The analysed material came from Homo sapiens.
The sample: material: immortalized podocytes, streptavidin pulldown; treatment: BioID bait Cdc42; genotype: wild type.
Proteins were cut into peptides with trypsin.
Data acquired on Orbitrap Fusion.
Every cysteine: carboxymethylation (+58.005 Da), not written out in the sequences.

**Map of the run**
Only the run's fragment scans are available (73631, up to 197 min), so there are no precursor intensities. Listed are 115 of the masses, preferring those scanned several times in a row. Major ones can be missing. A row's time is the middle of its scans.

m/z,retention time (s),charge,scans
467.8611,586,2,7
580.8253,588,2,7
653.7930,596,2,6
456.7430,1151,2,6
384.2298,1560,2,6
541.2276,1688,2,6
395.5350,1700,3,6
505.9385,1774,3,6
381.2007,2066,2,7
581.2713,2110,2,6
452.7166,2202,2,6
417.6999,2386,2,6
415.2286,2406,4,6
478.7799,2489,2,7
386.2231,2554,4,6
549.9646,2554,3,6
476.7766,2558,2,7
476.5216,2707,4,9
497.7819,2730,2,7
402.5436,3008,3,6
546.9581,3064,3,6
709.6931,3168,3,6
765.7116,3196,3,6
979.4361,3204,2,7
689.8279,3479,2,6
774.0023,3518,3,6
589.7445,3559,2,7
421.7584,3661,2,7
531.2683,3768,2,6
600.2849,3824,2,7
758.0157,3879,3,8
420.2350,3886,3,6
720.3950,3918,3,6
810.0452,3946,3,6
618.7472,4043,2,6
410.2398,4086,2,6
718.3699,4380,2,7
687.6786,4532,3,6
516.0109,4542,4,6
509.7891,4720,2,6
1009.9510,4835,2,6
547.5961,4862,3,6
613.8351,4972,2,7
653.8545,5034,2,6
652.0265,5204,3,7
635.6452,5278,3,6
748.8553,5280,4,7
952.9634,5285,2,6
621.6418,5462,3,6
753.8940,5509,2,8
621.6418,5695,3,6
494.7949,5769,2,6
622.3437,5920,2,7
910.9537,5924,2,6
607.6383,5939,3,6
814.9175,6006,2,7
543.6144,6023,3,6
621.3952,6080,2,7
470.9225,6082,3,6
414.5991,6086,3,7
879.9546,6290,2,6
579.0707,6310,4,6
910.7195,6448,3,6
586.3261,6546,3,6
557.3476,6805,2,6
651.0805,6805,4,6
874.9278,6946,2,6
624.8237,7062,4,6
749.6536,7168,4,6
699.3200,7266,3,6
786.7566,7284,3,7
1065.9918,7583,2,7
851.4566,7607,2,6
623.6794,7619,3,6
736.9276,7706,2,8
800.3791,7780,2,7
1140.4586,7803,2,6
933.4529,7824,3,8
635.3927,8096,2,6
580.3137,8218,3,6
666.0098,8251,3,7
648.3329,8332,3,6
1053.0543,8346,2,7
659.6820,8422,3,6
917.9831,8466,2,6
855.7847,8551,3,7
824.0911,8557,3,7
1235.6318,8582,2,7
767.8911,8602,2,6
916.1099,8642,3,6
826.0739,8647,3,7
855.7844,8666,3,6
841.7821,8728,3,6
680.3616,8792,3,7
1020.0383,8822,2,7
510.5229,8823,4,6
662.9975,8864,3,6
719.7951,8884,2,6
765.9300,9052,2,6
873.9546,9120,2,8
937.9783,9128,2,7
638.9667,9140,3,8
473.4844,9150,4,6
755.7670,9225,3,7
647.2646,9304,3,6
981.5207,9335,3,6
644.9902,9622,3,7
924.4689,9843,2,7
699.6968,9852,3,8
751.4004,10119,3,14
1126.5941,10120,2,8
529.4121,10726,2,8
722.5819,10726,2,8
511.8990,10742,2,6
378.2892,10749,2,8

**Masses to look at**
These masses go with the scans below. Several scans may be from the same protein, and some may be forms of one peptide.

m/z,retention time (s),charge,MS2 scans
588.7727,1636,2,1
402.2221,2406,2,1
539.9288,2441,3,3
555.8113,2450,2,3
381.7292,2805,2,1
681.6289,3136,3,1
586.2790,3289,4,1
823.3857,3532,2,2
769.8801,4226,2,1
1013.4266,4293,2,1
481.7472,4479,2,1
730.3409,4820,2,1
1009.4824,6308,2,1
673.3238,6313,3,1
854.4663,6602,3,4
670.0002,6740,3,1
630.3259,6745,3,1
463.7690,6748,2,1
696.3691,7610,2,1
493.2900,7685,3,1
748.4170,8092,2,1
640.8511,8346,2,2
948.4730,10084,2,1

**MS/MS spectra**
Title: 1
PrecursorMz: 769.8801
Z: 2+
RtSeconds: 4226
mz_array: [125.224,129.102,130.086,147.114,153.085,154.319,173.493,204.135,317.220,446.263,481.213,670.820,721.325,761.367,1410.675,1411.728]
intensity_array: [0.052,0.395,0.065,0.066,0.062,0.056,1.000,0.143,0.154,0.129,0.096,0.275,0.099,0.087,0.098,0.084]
What it could be: {"KLENCNYAVELGK": "65%", "KIENCNYAVELGK": "25%"}
From: Plastin-2 (LCP1, P13796) (or a close relative)
Fragment matches, taking the likeliest candidate: y1-H2O (129.102), y3 (317.220), y2 (204.135), y4 (446.263), y12 (1410.675), precursor-NH3^2+ (761.367), y1 (147.114), y1-NH3 (130.086)

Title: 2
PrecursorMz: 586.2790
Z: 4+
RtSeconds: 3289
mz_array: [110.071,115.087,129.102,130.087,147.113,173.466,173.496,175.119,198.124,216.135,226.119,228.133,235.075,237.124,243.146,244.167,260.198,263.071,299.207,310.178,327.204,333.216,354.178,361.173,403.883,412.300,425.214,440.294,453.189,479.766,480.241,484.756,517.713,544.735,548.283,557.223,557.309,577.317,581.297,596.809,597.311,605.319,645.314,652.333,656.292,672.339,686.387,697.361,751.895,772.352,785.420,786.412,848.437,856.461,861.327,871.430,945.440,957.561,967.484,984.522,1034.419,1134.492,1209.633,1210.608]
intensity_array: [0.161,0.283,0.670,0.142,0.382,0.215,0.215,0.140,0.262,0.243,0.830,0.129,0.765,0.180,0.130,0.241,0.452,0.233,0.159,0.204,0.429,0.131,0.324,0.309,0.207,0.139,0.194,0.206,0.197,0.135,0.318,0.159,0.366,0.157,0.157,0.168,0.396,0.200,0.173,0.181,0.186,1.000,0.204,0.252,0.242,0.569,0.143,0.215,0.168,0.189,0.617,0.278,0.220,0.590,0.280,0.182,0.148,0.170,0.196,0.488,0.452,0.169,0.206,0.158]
What it could be: {"TCSKPSENEVPQQAIDSHSVK": "99%"}
From: Transforming acidic coiled-coil-containing protein 1 (TACC1, O75410)
Fragment matches: y11^2+ (605.319), int(PQ) (226.119), a2 (235.075), y1-H2O (129.102), y7 (785.420), y8 (856.461), y6 (672.339), y9 (984.522), b9 (1034.419), y5 (557.309), y1 (147.113), b9^2+ (517.713), int(PQQ) (354.178), int(PQ-CO) (198.124), int(SK) (216.135), int(PSENEV) (656.292), b2 (263.071), y11^3+ (403.883), y11 (1209.633), b8^2+ (453.189), y9-NH3 (967.484), y11-NH3^2+ iso1 (597.311), y11-NH3^2+ (596.809), int(PSENE) (557.223), imm H (110.071), y10-NH3^2+ (548.283), y1-NH3 (130.087), y3 (333.216)

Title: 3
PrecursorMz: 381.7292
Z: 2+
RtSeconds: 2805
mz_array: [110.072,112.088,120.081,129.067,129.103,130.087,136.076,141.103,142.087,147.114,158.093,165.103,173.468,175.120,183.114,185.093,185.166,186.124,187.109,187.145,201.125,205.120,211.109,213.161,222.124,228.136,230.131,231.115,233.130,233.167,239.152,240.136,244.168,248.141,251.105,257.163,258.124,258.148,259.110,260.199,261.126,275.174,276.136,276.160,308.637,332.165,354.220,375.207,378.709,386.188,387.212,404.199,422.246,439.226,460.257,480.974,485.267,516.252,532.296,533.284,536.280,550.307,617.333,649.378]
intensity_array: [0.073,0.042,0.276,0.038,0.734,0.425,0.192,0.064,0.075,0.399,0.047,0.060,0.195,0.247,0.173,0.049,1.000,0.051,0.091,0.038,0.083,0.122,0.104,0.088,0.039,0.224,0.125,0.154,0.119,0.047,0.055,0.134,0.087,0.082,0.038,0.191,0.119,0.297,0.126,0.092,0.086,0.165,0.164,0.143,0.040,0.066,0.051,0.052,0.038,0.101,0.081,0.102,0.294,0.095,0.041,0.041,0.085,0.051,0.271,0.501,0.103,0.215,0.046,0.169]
What it could be: no reliable match

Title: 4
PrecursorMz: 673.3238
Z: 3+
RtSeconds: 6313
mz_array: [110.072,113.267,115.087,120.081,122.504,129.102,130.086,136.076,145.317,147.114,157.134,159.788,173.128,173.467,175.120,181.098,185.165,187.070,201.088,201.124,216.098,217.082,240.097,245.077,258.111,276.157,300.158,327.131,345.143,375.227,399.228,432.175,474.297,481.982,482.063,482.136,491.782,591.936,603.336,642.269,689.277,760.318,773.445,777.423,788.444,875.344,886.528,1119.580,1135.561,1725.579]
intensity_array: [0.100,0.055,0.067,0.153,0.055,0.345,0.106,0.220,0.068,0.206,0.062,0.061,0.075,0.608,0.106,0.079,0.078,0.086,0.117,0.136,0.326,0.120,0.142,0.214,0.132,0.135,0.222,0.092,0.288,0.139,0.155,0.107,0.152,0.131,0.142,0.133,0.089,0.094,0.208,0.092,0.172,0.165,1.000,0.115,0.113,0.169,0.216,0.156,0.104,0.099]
What it could be: {"SQESQEADEQLVAEVVEK": "99%"}
From: Transforming acidic coiled-coil-containing protein 1 (TACC1, O75410)
Fragment matches: y7 (773.445), y1-H2O (129.102), b2 (216.098), b3 (345.143), int(VAE) (300.158), y8 (886.528), int(DE) (245.077), y5 (603.336), y1 (147.114), b6 (689.277), b8 (875.344), b7 (760.318), int(VAEV) (399.228), y4 (474.297), int(QE-H2O) (240.097), y3 (375.227), y2 (276.157), int(QE) (258.111), int(ES) (217.082), int(EA) (201.088), b4 (432.175), y1-NH3 (130.086), b3-H2O (327.131), int(AD) (187.070)

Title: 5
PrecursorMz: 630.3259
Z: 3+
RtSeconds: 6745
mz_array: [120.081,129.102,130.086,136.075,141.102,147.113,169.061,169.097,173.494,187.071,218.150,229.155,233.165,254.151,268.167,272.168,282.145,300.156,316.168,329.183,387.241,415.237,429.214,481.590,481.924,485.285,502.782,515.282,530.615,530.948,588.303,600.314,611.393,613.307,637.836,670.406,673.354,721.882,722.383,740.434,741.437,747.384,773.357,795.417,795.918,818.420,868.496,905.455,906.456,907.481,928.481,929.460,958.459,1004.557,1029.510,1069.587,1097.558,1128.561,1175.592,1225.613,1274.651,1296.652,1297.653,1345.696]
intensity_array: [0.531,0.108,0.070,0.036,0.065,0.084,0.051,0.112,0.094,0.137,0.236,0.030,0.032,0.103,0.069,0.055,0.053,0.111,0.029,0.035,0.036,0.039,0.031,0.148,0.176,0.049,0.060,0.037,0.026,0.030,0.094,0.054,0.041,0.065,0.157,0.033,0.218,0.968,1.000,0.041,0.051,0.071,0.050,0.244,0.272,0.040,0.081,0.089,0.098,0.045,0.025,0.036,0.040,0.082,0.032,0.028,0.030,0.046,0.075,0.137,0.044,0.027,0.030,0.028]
What it could be: {"EGIFPAVFVRPCPAEAK": "99%"}
From: SH3 domain-containing protein 19 (SH3D19, Q5HYK7)
Fragment matches: y13^2+ iso1 (722.383), y13^2+ (721.882), imm F (120.081), y14^2+ iso1 (795.918), y14^2+ (795.417), y2 (218.150), y12^2+ (673.354), y11^2+ (637.836), b2 (187.071), int(PA) (169.097), b3 (300.156), y1-H2O (129.102), y10^2+ (588.303), y1 (147.113), y10 (1175.592), y1-NH3 (130.086), int(PAV) (268.167), int(PA-CO) (141.102), b3-H2O (282.145), b2-H2O (169.061), y7 (773.357), y11 (1274.651), int(GIFP) (415.237), y5 (515.282), y8 (929.460), y3-H2O (329.183), int(PAVFVR) (670.406), b4-H2O (429.214), y14^3+ iso1 (530.948), int(FPA) (316.168), y12 (1345.696), y14^3+ (530.615)
Likely co-fragmented peptide: VRELLEQISAFDNVPR (3+, m/z 629.34): y4 (485.285), y5 (600.314), b5 (611.393), b6 (740.434), y6 (747.384), y7 (818.420), b7 (868.496), y8 (905.455)

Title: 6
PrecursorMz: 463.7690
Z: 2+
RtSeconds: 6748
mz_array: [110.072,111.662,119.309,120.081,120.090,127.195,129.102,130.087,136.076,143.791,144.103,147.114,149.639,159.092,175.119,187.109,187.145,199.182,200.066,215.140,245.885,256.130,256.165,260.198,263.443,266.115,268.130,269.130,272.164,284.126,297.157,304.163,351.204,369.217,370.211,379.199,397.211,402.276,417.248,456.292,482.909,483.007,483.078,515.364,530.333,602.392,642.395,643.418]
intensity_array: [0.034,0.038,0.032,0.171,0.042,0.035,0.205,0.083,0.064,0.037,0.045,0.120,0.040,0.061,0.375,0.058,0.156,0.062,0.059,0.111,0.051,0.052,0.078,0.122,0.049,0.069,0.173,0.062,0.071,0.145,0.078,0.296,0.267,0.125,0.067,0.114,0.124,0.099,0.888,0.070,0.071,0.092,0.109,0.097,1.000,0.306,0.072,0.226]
What it could be: {"(pyro)-QATLLLER": "99%"}
From: Gasdermin-E (GSDME, O60443)
Fragment matches: y4 (530.333), y3 (417.248), y1 (175.119), y2 (304.163), y5 (643.418), int(TL-CO) (187.145), b3 (284.126), a4 (369.217), b4 (397.211), b4-H2O (379.199), int(TL) (215.140), b3-H2O (266.115), a3 (256.130)

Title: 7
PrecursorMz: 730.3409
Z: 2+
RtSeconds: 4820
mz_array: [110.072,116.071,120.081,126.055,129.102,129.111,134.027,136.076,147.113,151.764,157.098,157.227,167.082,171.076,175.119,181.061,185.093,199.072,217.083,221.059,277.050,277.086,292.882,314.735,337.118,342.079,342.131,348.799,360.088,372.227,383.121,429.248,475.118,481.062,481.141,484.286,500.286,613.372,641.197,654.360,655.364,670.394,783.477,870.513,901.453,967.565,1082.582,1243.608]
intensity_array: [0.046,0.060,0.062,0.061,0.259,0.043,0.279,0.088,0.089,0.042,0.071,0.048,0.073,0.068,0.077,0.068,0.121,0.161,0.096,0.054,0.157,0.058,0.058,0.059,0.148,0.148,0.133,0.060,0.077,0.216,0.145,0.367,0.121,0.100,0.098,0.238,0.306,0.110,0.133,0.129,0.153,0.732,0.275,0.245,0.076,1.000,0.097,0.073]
What it could be: {"ESCDPSLGLAGPGAK": "99%"}
From: Transforming acidic coiled-coil-containing protein 1 (TACC1, O75410)
Fragment matches: y11 (967.565), y8 (670.394), y5 (429.248), y6 (500.286), y9 (783.477), y1-H2O (129.102), y10 (870.513), y11^2+ (484.286), y4 (372.227), b2-H2O (199.072), int(CD) (277.050), b4-H2O (475.118), int(PS) (185.093), y7 (613.372), y12 (1082.582), b2 (217.083), y1 (147.113), b3-H2O (360.088), y13 (1243.608), int(PS-H2O) (167.082), int(PS-CO) (157.098)

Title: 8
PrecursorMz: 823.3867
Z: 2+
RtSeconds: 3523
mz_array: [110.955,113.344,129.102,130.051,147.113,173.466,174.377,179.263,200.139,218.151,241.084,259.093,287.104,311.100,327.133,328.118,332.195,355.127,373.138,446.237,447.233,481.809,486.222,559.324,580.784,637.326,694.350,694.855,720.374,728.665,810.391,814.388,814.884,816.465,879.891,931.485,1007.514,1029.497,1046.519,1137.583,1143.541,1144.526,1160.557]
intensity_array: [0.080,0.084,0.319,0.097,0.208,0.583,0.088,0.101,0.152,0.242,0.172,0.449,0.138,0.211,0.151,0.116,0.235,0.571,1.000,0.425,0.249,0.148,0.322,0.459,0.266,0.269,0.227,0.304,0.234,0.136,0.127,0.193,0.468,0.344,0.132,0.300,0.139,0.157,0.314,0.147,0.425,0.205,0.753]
What it could be: {"(fo)-TENLNDDEKLNNAK": "85%"}
From: Plastin-2 (LCP1, P13796)
Fragment matches: b3 (373.138), y10 (1160.557), b3-H2O (355.127), precursor-NH3^2+ (814.884), y5 (559.324), b2 (259.093), y4 (446.237), y10-NH3 (1143.541), y7 (816.465), b4 (486.222), y1-H2O (129.102), y9 (1046.519), y12^2+ iso1 (694.855), y8 (931.485), y11^2+ (637.326), y10^2+ (580.784), y2 (218.151), y3 (332.195), y12^2+ (694.350), y1 (147.113), precursor-H2O^2+ (814.388), b2-H2O (241.084), y9-NH3 (1029.497), y2-H2O (200.139), b1 (130.051)

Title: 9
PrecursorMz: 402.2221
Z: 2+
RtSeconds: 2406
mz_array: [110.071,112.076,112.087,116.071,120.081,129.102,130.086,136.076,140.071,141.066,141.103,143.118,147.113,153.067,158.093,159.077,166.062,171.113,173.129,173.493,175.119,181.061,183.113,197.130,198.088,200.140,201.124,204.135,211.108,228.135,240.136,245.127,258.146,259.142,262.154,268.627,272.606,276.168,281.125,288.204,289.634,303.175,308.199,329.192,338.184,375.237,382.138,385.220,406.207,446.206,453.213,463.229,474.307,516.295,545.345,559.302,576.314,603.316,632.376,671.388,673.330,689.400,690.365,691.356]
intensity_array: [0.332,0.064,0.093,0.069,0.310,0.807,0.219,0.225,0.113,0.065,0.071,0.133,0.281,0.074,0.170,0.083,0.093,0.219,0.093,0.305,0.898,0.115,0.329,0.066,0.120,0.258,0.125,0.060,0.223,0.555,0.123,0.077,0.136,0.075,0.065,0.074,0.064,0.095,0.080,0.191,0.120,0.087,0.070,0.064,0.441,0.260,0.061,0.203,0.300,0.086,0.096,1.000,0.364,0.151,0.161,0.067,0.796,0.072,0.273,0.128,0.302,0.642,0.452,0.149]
What it could be: {"LNLGGSSR": "99%"}
From: Gasdermin-E (GSDME, O60443)
Fragment matches: y5 (463.229), y1 (175.119), y6 (576.314), b2 (228.135), y7 (690.365), y7-NH3 (673.330), y4 (406.207), a2 (200.140), b2-NH3 (211.108), y1-NH3 (158.093), imm R-NH3 (112.087), y5-NH3 (446.206), y2-NH3 (245.127), y2 (262.154)
Likely co-fragmented peptide: LGSAVVTR (2+, m/z 401.74): b2 (171.113), b3 (258.146), y2 (276.168), y3 (375.237), y4 (474.307), y5 (545.345), y6 (632.376), y7 (689.400)

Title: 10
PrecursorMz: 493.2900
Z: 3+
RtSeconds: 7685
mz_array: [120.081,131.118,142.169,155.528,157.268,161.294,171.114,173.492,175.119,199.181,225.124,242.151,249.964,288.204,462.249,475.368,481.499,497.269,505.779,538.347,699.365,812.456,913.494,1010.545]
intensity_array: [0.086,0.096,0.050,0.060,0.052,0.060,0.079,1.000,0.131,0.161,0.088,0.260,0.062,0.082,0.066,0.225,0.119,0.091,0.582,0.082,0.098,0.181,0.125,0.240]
What it could be: {"LQIIPTLCHLLR": "99%"}
From: Gasdermin-E (GSDME, O60443)
Fragment matches: y8^2+ (505.779), b2 (242.151), y8 (1010.545), y6 (812.456), y1 (175.119), y7 (913.494), y5 (699.365), y8-NH3^2+ (497.269), b2-NH3 (225.124), y4 (538.347), y2 (288.204)

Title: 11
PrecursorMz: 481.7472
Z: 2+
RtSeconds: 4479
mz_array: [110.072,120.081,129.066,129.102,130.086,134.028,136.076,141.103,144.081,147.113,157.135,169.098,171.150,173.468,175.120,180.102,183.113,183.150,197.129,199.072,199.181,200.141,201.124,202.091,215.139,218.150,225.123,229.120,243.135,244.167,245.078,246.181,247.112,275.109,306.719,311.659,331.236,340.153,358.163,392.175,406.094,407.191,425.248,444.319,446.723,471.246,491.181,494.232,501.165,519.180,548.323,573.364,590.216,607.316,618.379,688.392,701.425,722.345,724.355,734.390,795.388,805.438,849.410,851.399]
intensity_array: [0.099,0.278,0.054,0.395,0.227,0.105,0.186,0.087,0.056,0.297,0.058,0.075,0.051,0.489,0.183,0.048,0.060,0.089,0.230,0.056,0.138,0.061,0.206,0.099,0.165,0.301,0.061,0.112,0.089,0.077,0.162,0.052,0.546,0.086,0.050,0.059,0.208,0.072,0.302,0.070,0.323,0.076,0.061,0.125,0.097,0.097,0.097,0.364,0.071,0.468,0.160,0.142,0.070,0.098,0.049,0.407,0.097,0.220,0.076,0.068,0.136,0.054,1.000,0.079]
What it could be: {"ICDELIAK": "99%"}
From: Transforming acidic coiled-coil-containing protein 1 (TACC1, O75410) (or a close relative)
Fragment matches: y7 (849.410), a2 (247.112), b4 (519.180), y6 (688.392), y1-H2O (129.102), int(CDE) (406.094), int(DEL) (358.163), y2 (218.150), y1 (147.113), y1-NH3 (130.086), y3 (331.236), y2-NH3 (201.124), y5 (573.364), y4 (444.319), int(DELI) (471.246), a4 (491.181), b2 (275.109), int(DEL-H2O) (340.153), b4-H2O (501.165), y2-H2O (200.141)

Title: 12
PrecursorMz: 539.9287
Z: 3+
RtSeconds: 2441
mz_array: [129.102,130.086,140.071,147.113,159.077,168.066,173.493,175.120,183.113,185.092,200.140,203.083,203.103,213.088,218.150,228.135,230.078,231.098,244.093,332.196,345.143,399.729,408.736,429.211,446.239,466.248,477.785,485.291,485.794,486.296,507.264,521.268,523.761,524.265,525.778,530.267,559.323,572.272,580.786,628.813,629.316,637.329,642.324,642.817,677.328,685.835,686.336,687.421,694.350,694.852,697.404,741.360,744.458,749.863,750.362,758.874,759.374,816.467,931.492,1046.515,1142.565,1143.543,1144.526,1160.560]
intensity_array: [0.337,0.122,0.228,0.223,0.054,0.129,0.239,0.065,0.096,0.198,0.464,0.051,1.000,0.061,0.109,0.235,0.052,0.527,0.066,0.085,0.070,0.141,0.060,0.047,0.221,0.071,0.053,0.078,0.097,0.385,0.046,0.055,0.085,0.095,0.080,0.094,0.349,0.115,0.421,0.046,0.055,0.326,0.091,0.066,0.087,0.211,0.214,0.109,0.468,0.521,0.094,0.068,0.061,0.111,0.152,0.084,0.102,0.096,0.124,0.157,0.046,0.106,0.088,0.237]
Against scan 8, the neutral mass is about 27.99 Da lighter. Shared peaks include scan 8's y5, y7, y8, y9, y10, y10^2+, y11^2+ and y12^2+. Moved by the same mass: that scan's b2 to 231.098, b3 to 345.143.
What it could be: {"TENLNDDEKLNNAK": "99%"}
From: Plastin-2 (LCP1, P13796)
Fragment matches: a2 (203.103), b2 (231.098), y12^2+ iso1 (694.852), y12^2+ (694.350), y2-H2O (200.140), y10^2+ (580.786), y5 (559.323), y1-H2O (129.102), y11^2+ (637.329), y10 (1160.560), int(NL) (228.135), y1 (147.113), y4 (446.239), y12-NH3^2+ iso1 (686.336), y12-NH3^2+ (685.835), y9 (1046.515), y13-NH3^2+ (750.362), y7-H2O^2+ (399.729), y8 (931.492), y1-NH3 (130.086), b5 (572.272), y13-H2O^2+ (749.863), y6 (687.421), y2 (218.150), y10-NH3 (1143.543), y13^2+ iso1 (759.374), y7 (816.467), y9^2+ iso1 (524.265), y3 (332.196), y9^2+ (523.761), y13^2+ (758.874), y8^2+ (466.248), b3 (345.143), int(EN) (244.093), b2-H2O (213.088), y7^2+ (408.736), y11-NH3^2+ iso1 (629.316), int(ND) (230.078), y4-NH3 (429.211), y11-NH3^2+ (628.813), y10-H2O (1142.565)

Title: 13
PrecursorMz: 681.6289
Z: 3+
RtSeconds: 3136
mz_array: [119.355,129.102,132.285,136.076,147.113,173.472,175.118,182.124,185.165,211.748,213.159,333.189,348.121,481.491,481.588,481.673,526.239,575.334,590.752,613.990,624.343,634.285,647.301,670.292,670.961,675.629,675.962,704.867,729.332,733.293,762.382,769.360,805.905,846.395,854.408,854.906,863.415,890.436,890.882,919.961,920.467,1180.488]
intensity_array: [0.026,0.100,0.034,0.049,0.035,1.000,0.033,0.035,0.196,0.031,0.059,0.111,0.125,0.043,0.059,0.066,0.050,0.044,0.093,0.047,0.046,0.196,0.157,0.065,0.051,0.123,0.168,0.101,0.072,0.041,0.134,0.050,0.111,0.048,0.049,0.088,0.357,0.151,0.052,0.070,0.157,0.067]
What it could be: {"QTENNYLECQKGEDTGR": "90%"}
From: SH3 domain-containing protein 19 (SH3D19, Q5HYK7)
Fragment matches: y6 (634.285), precursor-NH3^3+ (675.962), y11^2+ (647.301), y8 (890.436), y7 (762.382), precursor-H2O^3+ (675.629), y3 (333.189), y10^2+ (590.752), y10 (1180.488), imm Y (136.076), b6-NH3 (733.293), y1 (175.118)

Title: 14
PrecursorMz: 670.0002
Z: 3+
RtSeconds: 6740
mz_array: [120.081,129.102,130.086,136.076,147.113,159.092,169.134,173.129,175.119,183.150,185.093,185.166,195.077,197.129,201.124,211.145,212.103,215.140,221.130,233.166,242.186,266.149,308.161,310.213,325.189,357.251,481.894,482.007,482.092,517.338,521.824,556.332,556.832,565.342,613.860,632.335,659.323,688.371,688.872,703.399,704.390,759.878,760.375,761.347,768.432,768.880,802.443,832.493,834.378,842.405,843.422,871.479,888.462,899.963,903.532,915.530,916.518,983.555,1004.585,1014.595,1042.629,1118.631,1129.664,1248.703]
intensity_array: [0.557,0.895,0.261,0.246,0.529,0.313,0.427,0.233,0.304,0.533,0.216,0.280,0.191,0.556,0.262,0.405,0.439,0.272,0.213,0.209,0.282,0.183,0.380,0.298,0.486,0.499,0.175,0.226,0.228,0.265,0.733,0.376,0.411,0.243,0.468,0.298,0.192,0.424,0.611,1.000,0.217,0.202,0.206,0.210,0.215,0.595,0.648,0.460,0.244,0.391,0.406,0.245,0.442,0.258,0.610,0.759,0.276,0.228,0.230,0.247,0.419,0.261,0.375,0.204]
What it could be: {"NPLFCGAENTSLWELKK": "99%"}
From: CCAAT/enhancer-binding protein zeta (CEBPZ, Q03701)
Fragment matches: y1-H2O (129.102), y12^2+ iso1 (688.872), y7 (903.532), y13^2+ (768.880), imm F (120.081), y1 (147.113), b3 (325.189), b2 (212.103), y12^2+ (688.371), y14^2+ (842.405), b3-NH3 (308.161), imm W (159.092), y4 (517.338), y1-NH3 (130.086), y9 (1118.631), y8 (1004.585), b7 (761.347), y13-NH3^2+ (760.375), y13-H2O^2+ (759.878), b2-NH3 (195.077)

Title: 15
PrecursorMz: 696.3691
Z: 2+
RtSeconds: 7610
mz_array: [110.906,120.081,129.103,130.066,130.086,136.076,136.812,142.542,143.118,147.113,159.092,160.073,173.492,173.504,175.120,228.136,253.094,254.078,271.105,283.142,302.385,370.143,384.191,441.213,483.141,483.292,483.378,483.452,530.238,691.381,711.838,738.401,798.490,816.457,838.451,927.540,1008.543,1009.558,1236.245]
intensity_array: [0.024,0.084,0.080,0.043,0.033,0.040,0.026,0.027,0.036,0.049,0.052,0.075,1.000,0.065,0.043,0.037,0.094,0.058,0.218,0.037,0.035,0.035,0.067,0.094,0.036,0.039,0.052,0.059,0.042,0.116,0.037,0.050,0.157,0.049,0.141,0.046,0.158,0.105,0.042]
What it could be: {"(fo)-NQIGIFPANYVK": "85%"}
From: SH3 domain-containing protein 19 (SH3D19, Q5HYK7)
Fragment matches: b2 (271.105), y7 (838.451), y6 (691.381), b4 (441.213), b2-H2O (253.094), imm F (120.081), y1-H2O (129.103), b3 (384.191), b2-NH3 (254.078), y1 (147.113), imm Y (136.076), int(PAN) (283.142), y1-NH3 (130.086)

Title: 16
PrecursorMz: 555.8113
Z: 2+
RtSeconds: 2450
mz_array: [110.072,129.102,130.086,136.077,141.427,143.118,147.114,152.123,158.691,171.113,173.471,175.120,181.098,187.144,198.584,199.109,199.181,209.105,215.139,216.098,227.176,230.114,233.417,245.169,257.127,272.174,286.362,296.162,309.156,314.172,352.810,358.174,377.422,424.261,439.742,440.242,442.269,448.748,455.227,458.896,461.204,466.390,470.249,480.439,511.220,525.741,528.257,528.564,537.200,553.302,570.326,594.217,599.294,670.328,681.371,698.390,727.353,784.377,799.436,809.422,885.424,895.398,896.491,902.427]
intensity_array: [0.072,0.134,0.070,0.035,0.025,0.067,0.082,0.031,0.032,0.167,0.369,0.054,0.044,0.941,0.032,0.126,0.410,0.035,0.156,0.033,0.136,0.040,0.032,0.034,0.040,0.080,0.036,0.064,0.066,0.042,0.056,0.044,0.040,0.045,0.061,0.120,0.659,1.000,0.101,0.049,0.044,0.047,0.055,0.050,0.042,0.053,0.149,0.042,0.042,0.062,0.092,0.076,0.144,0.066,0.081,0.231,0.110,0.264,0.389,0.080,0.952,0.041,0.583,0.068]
What it could be: {"TIPTQQPPTK": "99%"}
From: SH3 domain-containing protein 19 (SH3D19, Q5HYK7)
Fragment matches: y8^2+ (448.748), a2 (187.144), y4 (442.269), y8 (896.491), y7 (799.436), y6 (698.390), int(PT-CO) (171.113), b2 (215.139), y1-H2O (129.102), int(PT) (199.109), int(PTQQ) (455.227), y5 (570.326), y1 (147.114), y1-NH3 (130.086), int(PPT) (296.162), y5-NH3 (553.302), y8-H2O^2+ (439.742), y4-H2O (424.261), int(PT-H2O) (181.098), int(TQQ) (358.174), int(QQ) (257.127), int(TQ) (230.114)

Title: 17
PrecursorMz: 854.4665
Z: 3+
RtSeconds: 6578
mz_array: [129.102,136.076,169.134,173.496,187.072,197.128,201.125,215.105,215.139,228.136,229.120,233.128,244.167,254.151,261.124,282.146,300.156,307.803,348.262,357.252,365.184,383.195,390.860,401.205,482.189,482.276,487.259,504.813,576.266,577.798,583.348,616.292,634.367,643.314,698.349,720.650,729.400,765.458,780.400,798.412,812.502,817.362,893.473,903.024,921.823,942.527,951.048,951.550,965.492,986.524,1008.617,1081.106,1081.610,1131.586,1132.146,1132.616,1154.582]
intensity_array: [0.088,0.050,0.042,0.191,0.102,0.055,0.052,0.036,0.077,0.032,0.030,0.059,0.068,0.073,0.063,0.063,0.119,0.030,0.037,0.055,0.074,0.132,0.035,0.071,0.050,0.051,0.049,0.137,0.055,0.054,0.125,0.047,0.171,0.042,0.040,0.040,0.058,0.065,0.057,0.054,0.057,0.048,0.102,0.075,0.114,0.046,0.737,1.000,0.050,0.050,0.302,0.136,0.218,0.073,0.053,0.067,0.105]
What it could be: {"EGLTPYPPLQEAGSIPVTKPELPK": "90%"}
From: SH3 domain-containing protein 19 (SH3D19, Q5HYK7)
Fragment matches: y18^2+ iso1 (951.550), y18^2+ (951.048), y9 (1008.617), y20^2+ iso1 (1081.610), y9^2+ (504.813), y20^2+ (1081.106), b4-H2O (383.195), y5 (583.348), b3 (300.156), b2 (187.072), y1-H2O (129.102), b4 (401.205), y2 (244.167), b3-H2O (282.146), y7 (812.502), y3 (357.252), imm Y (136.076), y18-NH3^2+ (942.527), b6-H2O (643.314)

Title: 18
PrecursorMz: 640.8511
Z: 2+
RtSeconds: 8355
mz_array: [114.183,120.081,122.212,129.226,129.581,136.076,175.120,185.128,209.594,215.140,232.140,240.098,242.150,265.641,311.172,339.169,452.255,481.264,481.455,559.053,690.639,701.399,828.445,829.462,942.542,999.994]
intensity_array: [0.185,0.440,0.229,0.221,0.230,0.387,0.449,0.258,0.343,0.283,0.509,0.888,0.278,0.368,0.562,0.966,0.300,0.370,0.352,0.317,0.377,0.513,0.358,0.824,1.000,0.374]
What it could be: {"(fo)-NPVLQQVLEGR": "85%"}
From: Gasdermin-E (GSDME, O60443)
Fragment matches: y8 (942.542), b3 (339.169), b2 (240.098), y7 (829.462), a3 (311.172), y6 (701.399), y2 (232.140), y1 (175.120), b4 (452.255), int(LQ) (242.150)

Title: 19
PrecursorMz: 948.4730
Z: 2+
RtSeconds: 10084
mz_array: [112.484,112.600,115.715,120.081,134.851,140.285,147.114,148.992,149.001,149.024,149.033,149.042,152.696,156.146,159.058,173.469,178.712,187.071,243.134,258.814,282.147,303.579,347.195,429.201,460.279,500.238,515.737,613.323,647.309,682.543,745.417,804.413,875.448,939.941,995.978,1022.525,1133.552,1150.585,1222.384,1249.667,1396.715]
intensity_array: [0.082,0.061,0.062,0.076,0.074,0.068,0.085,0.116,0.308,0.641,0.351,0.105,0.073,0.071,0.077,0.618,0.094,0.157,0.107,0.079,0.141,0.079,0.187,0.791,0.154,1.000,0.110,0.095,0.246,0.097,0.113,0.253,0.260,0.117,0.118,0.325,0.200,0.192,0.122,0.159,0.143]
What it could be: {"(fo)-ITGEAFVQFASQELAEK": "90%"}
From: Heterogeneous nuclear ribonucleoprotein F (HNRNPF, P52597)
Fragment matches: b5 (500.238), b4 (429.201), y9 (1022.525), y8 (875.448), y7 (804.413), b6 (647.309), y10-NH3 (1133.552), y10 (1150.585), y3 (347.195), y11 (1249.667), int(GE) (187.071), y4 (460.279), y12 (1396.715), b3-H2O (282.147), b2 (243.134), y1 (147.114), imm F (120.081)

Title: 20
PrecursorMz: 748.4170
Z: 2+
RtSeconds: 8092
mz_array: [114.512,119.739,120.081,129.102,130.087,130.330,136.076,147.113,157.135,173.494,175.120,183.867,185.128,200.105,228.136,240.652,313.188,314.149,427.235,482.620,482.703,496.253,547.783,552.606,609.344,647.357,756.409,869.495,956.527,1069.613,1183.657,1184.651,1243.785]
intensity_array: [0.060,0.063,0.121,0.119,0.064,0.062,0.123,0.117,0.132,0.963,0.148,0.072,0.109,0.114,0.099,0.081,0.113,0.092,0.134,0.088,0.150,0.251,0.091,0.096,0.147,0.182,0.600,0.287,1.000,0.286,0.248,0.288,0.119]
What it could be: {"IAQNLSIFLSSFR": "99%"}
From: Protein diaphanous homolog 3 (DIAPH3, Q9NSV4)
Fragment matches: y8 (956.527), y6 (756.409), y10 iso1 (1184.651), y7 (869.495), y9 (1069.613), y4 (496.253), y10 (1183.657), y11-H2O^2+ (647.357), y1 (175.120), y5 (609.344), b4 (427.235), a2 (157.135), imm F (120.081), int(AQ) (200.105), b3 (313.188), b2 (185.128), int(NL) (228.136), int(AQN) (314.149)

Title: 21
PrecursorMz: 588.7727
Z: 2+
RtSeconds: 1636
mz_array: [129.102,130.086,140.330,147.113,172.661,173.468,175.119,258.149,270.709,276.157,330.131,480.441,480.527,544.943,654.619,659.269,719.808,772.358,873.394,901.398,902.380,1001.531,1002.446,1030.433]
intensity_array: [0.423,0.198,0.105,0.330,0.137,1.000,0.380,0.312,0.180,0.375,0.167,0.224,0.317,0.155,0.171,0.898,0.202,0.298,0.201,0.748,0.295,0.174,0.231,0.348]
What it could be: {"REEEDIEEK": "95%"}
From: Protein diaphanous homolog 3 (DIAPH3, Q9NSV4)
Fragment matches: b5 (659.269), b7 (901.398), y1-H2O (129.102), y2 (276.157), b8 (1030.433), y1 (147.113), y2-H2O (258.149), b6 (772.358), y8-H2O (1002.446), y7-H2O (873.394), y1-NH3 (130.086), b5^2+ (330.131)

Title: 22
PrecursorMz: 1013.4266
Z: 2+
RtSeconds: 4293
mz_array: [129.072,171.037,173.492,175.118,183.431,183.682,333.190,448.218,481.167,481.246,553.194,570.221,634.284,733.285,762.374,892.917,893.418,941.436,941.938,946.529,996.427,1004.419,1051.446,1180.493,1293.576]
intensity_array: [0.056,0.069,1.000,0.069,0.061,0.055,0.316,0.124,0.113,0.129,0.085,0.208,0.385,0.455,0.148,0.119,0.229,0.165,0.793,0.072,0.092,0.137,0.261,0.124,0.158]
Against scan 13, this peptide measures about 17.03 Da lighter. Shared peaks include scan 13's y1, y3, y6, y7 and y10.
What it could be: {"(pyro)-QTENNYLECQKGEDTGR": "99%"}
From: SH3 domain-containing protein 19 (SH3D19, Q5HYK7)
Fragment matches: b6 (733.285), y6 (634.284), y3 (333.190), y9 (1051.446), b5 (570.221), y11 (1293.576), y7 (762.374), precursor-H2O^2+ (1004.419), y4 (448.218), y10 (1180.493), b5-NH3 (553.194), y1 (175.118)

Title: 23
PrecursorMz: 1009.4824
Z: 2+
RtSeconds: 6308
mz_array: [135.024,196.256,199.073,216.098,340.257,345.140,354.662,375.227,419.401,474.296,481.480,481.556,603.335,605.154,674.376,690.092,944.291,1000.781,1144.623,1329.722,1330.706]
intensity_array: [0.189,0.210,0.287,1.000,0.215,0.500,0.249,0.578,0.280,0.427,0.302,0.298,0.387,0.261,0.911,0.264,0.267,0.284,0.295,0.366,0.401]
The same neutral mass as scan 4, at another charge and at about the same time. Shared peaks include scan 4's b2, b3, y3, y4 and y5.
What it could be: {"SQESQEADEQLVAEVVEK": "90%"}
From: Transforming acidic coiled-coil-containing protein 1 (TACC1, O75410)
Fragment matches: b2 (216.098), y6 (674.376), y3 (375.227), b3 (345.140), y4 (474.296), y5 (603.335), b2-NH3 (199.073)

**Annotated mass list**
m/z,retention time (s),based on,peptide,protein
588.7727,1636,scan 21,REEEDIEEK,DIAPH3
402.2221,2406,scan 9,LNLGGSSR,GSDME
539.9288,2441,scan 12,TENLNDDEKLNNAK,LCP1
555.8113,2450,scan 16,TIPTQQPPTK,SH3D19
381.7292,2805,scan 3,unknown,-
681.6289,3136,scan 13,QTENNYLECQKGEDTGR,SH3D19
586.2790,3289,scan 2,TCSKPSENEVPQQAIDSHSVK,TACC1
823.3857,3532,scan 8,(fo)-TENLNDDEKLNNAK,LCP1
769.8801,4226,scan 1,KLENCNYAVELGK (I or L uncertain),LCP1 (or a close relative)
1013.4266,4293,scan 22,(pyro)-QTENNYLECQKGEDTGR,SH3D19
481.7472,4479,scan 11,ICDELIAK,TACC1 (or a close relative)
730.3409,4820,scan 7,ESCDPSLGLAGPGAK,TACC1
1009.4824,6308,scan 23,SQESQEADEQLVAEVVEK,TACC1
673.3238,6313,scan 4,SQESQEADEQLVAEVVEK,TACC1
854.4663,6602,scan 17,EGLTPYPPLQEAGSIPVTKPELPK,SH3D19
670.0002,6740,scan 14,NPLFCGAENTSLWELKK,CEBPZ
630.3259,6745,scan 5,EGIFPAVFVRPCPAEAK,SH3D19
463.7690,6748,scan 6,(pyro)-QATLLLER,GSDME
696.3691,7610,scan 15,(fo)-NQIGIFPANYVK,SH3D19
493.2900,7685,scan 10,LQIIPTLCHLLR,GSDME
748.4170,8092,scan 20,IAQNLSIFLSSFR,DIAPH3
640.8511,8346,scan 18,(fo)-NPVLQQVLEGR,GSDME
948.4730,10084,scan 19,(fo)-ITGEAFVQFASQELAEK,HNRNPF

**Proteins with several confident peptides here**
- Scans 1, 8 and 12: 2 peptides of Plastin-2 (LCP1, P13796). These scans cover residues 456-468 and 571-584 of its 627 residues. 1 of the peptides could also come from a close relative.
- Scans 2, 4, 7, 11 and 23: 4 peptides of Transforming acidic coiled-coil-containing protein 1 (TACC1, O75410). These scans cover residues 76-108, 113-133 and 793-800 of its 805 residues. 1 of the peptides could also come from a close relative.
- Scans 5, 13, 15, 16, 17 and 22: 5 peptides of SH3 domain-containing protein 19 (SH3D19, Q5HYK7). These scans cover residues 82-105, 332-341, 447-463, 539-550 and 707-723 of its 790 residues.
- Scans 6, 9, 10 and 18: 4 peptides of Gasdermin-E (GSDME, O60443). These scans cover residues 101-108, 141-151, 287-294 and 410-421 of its 496 residues.
- Scans 20 and 21: 2 peptides of Protein diaphanous homolog 3 (DIAPH3, Q9NSV4). These scans cover residues 694-702 and 719-731 of its 1193 residues.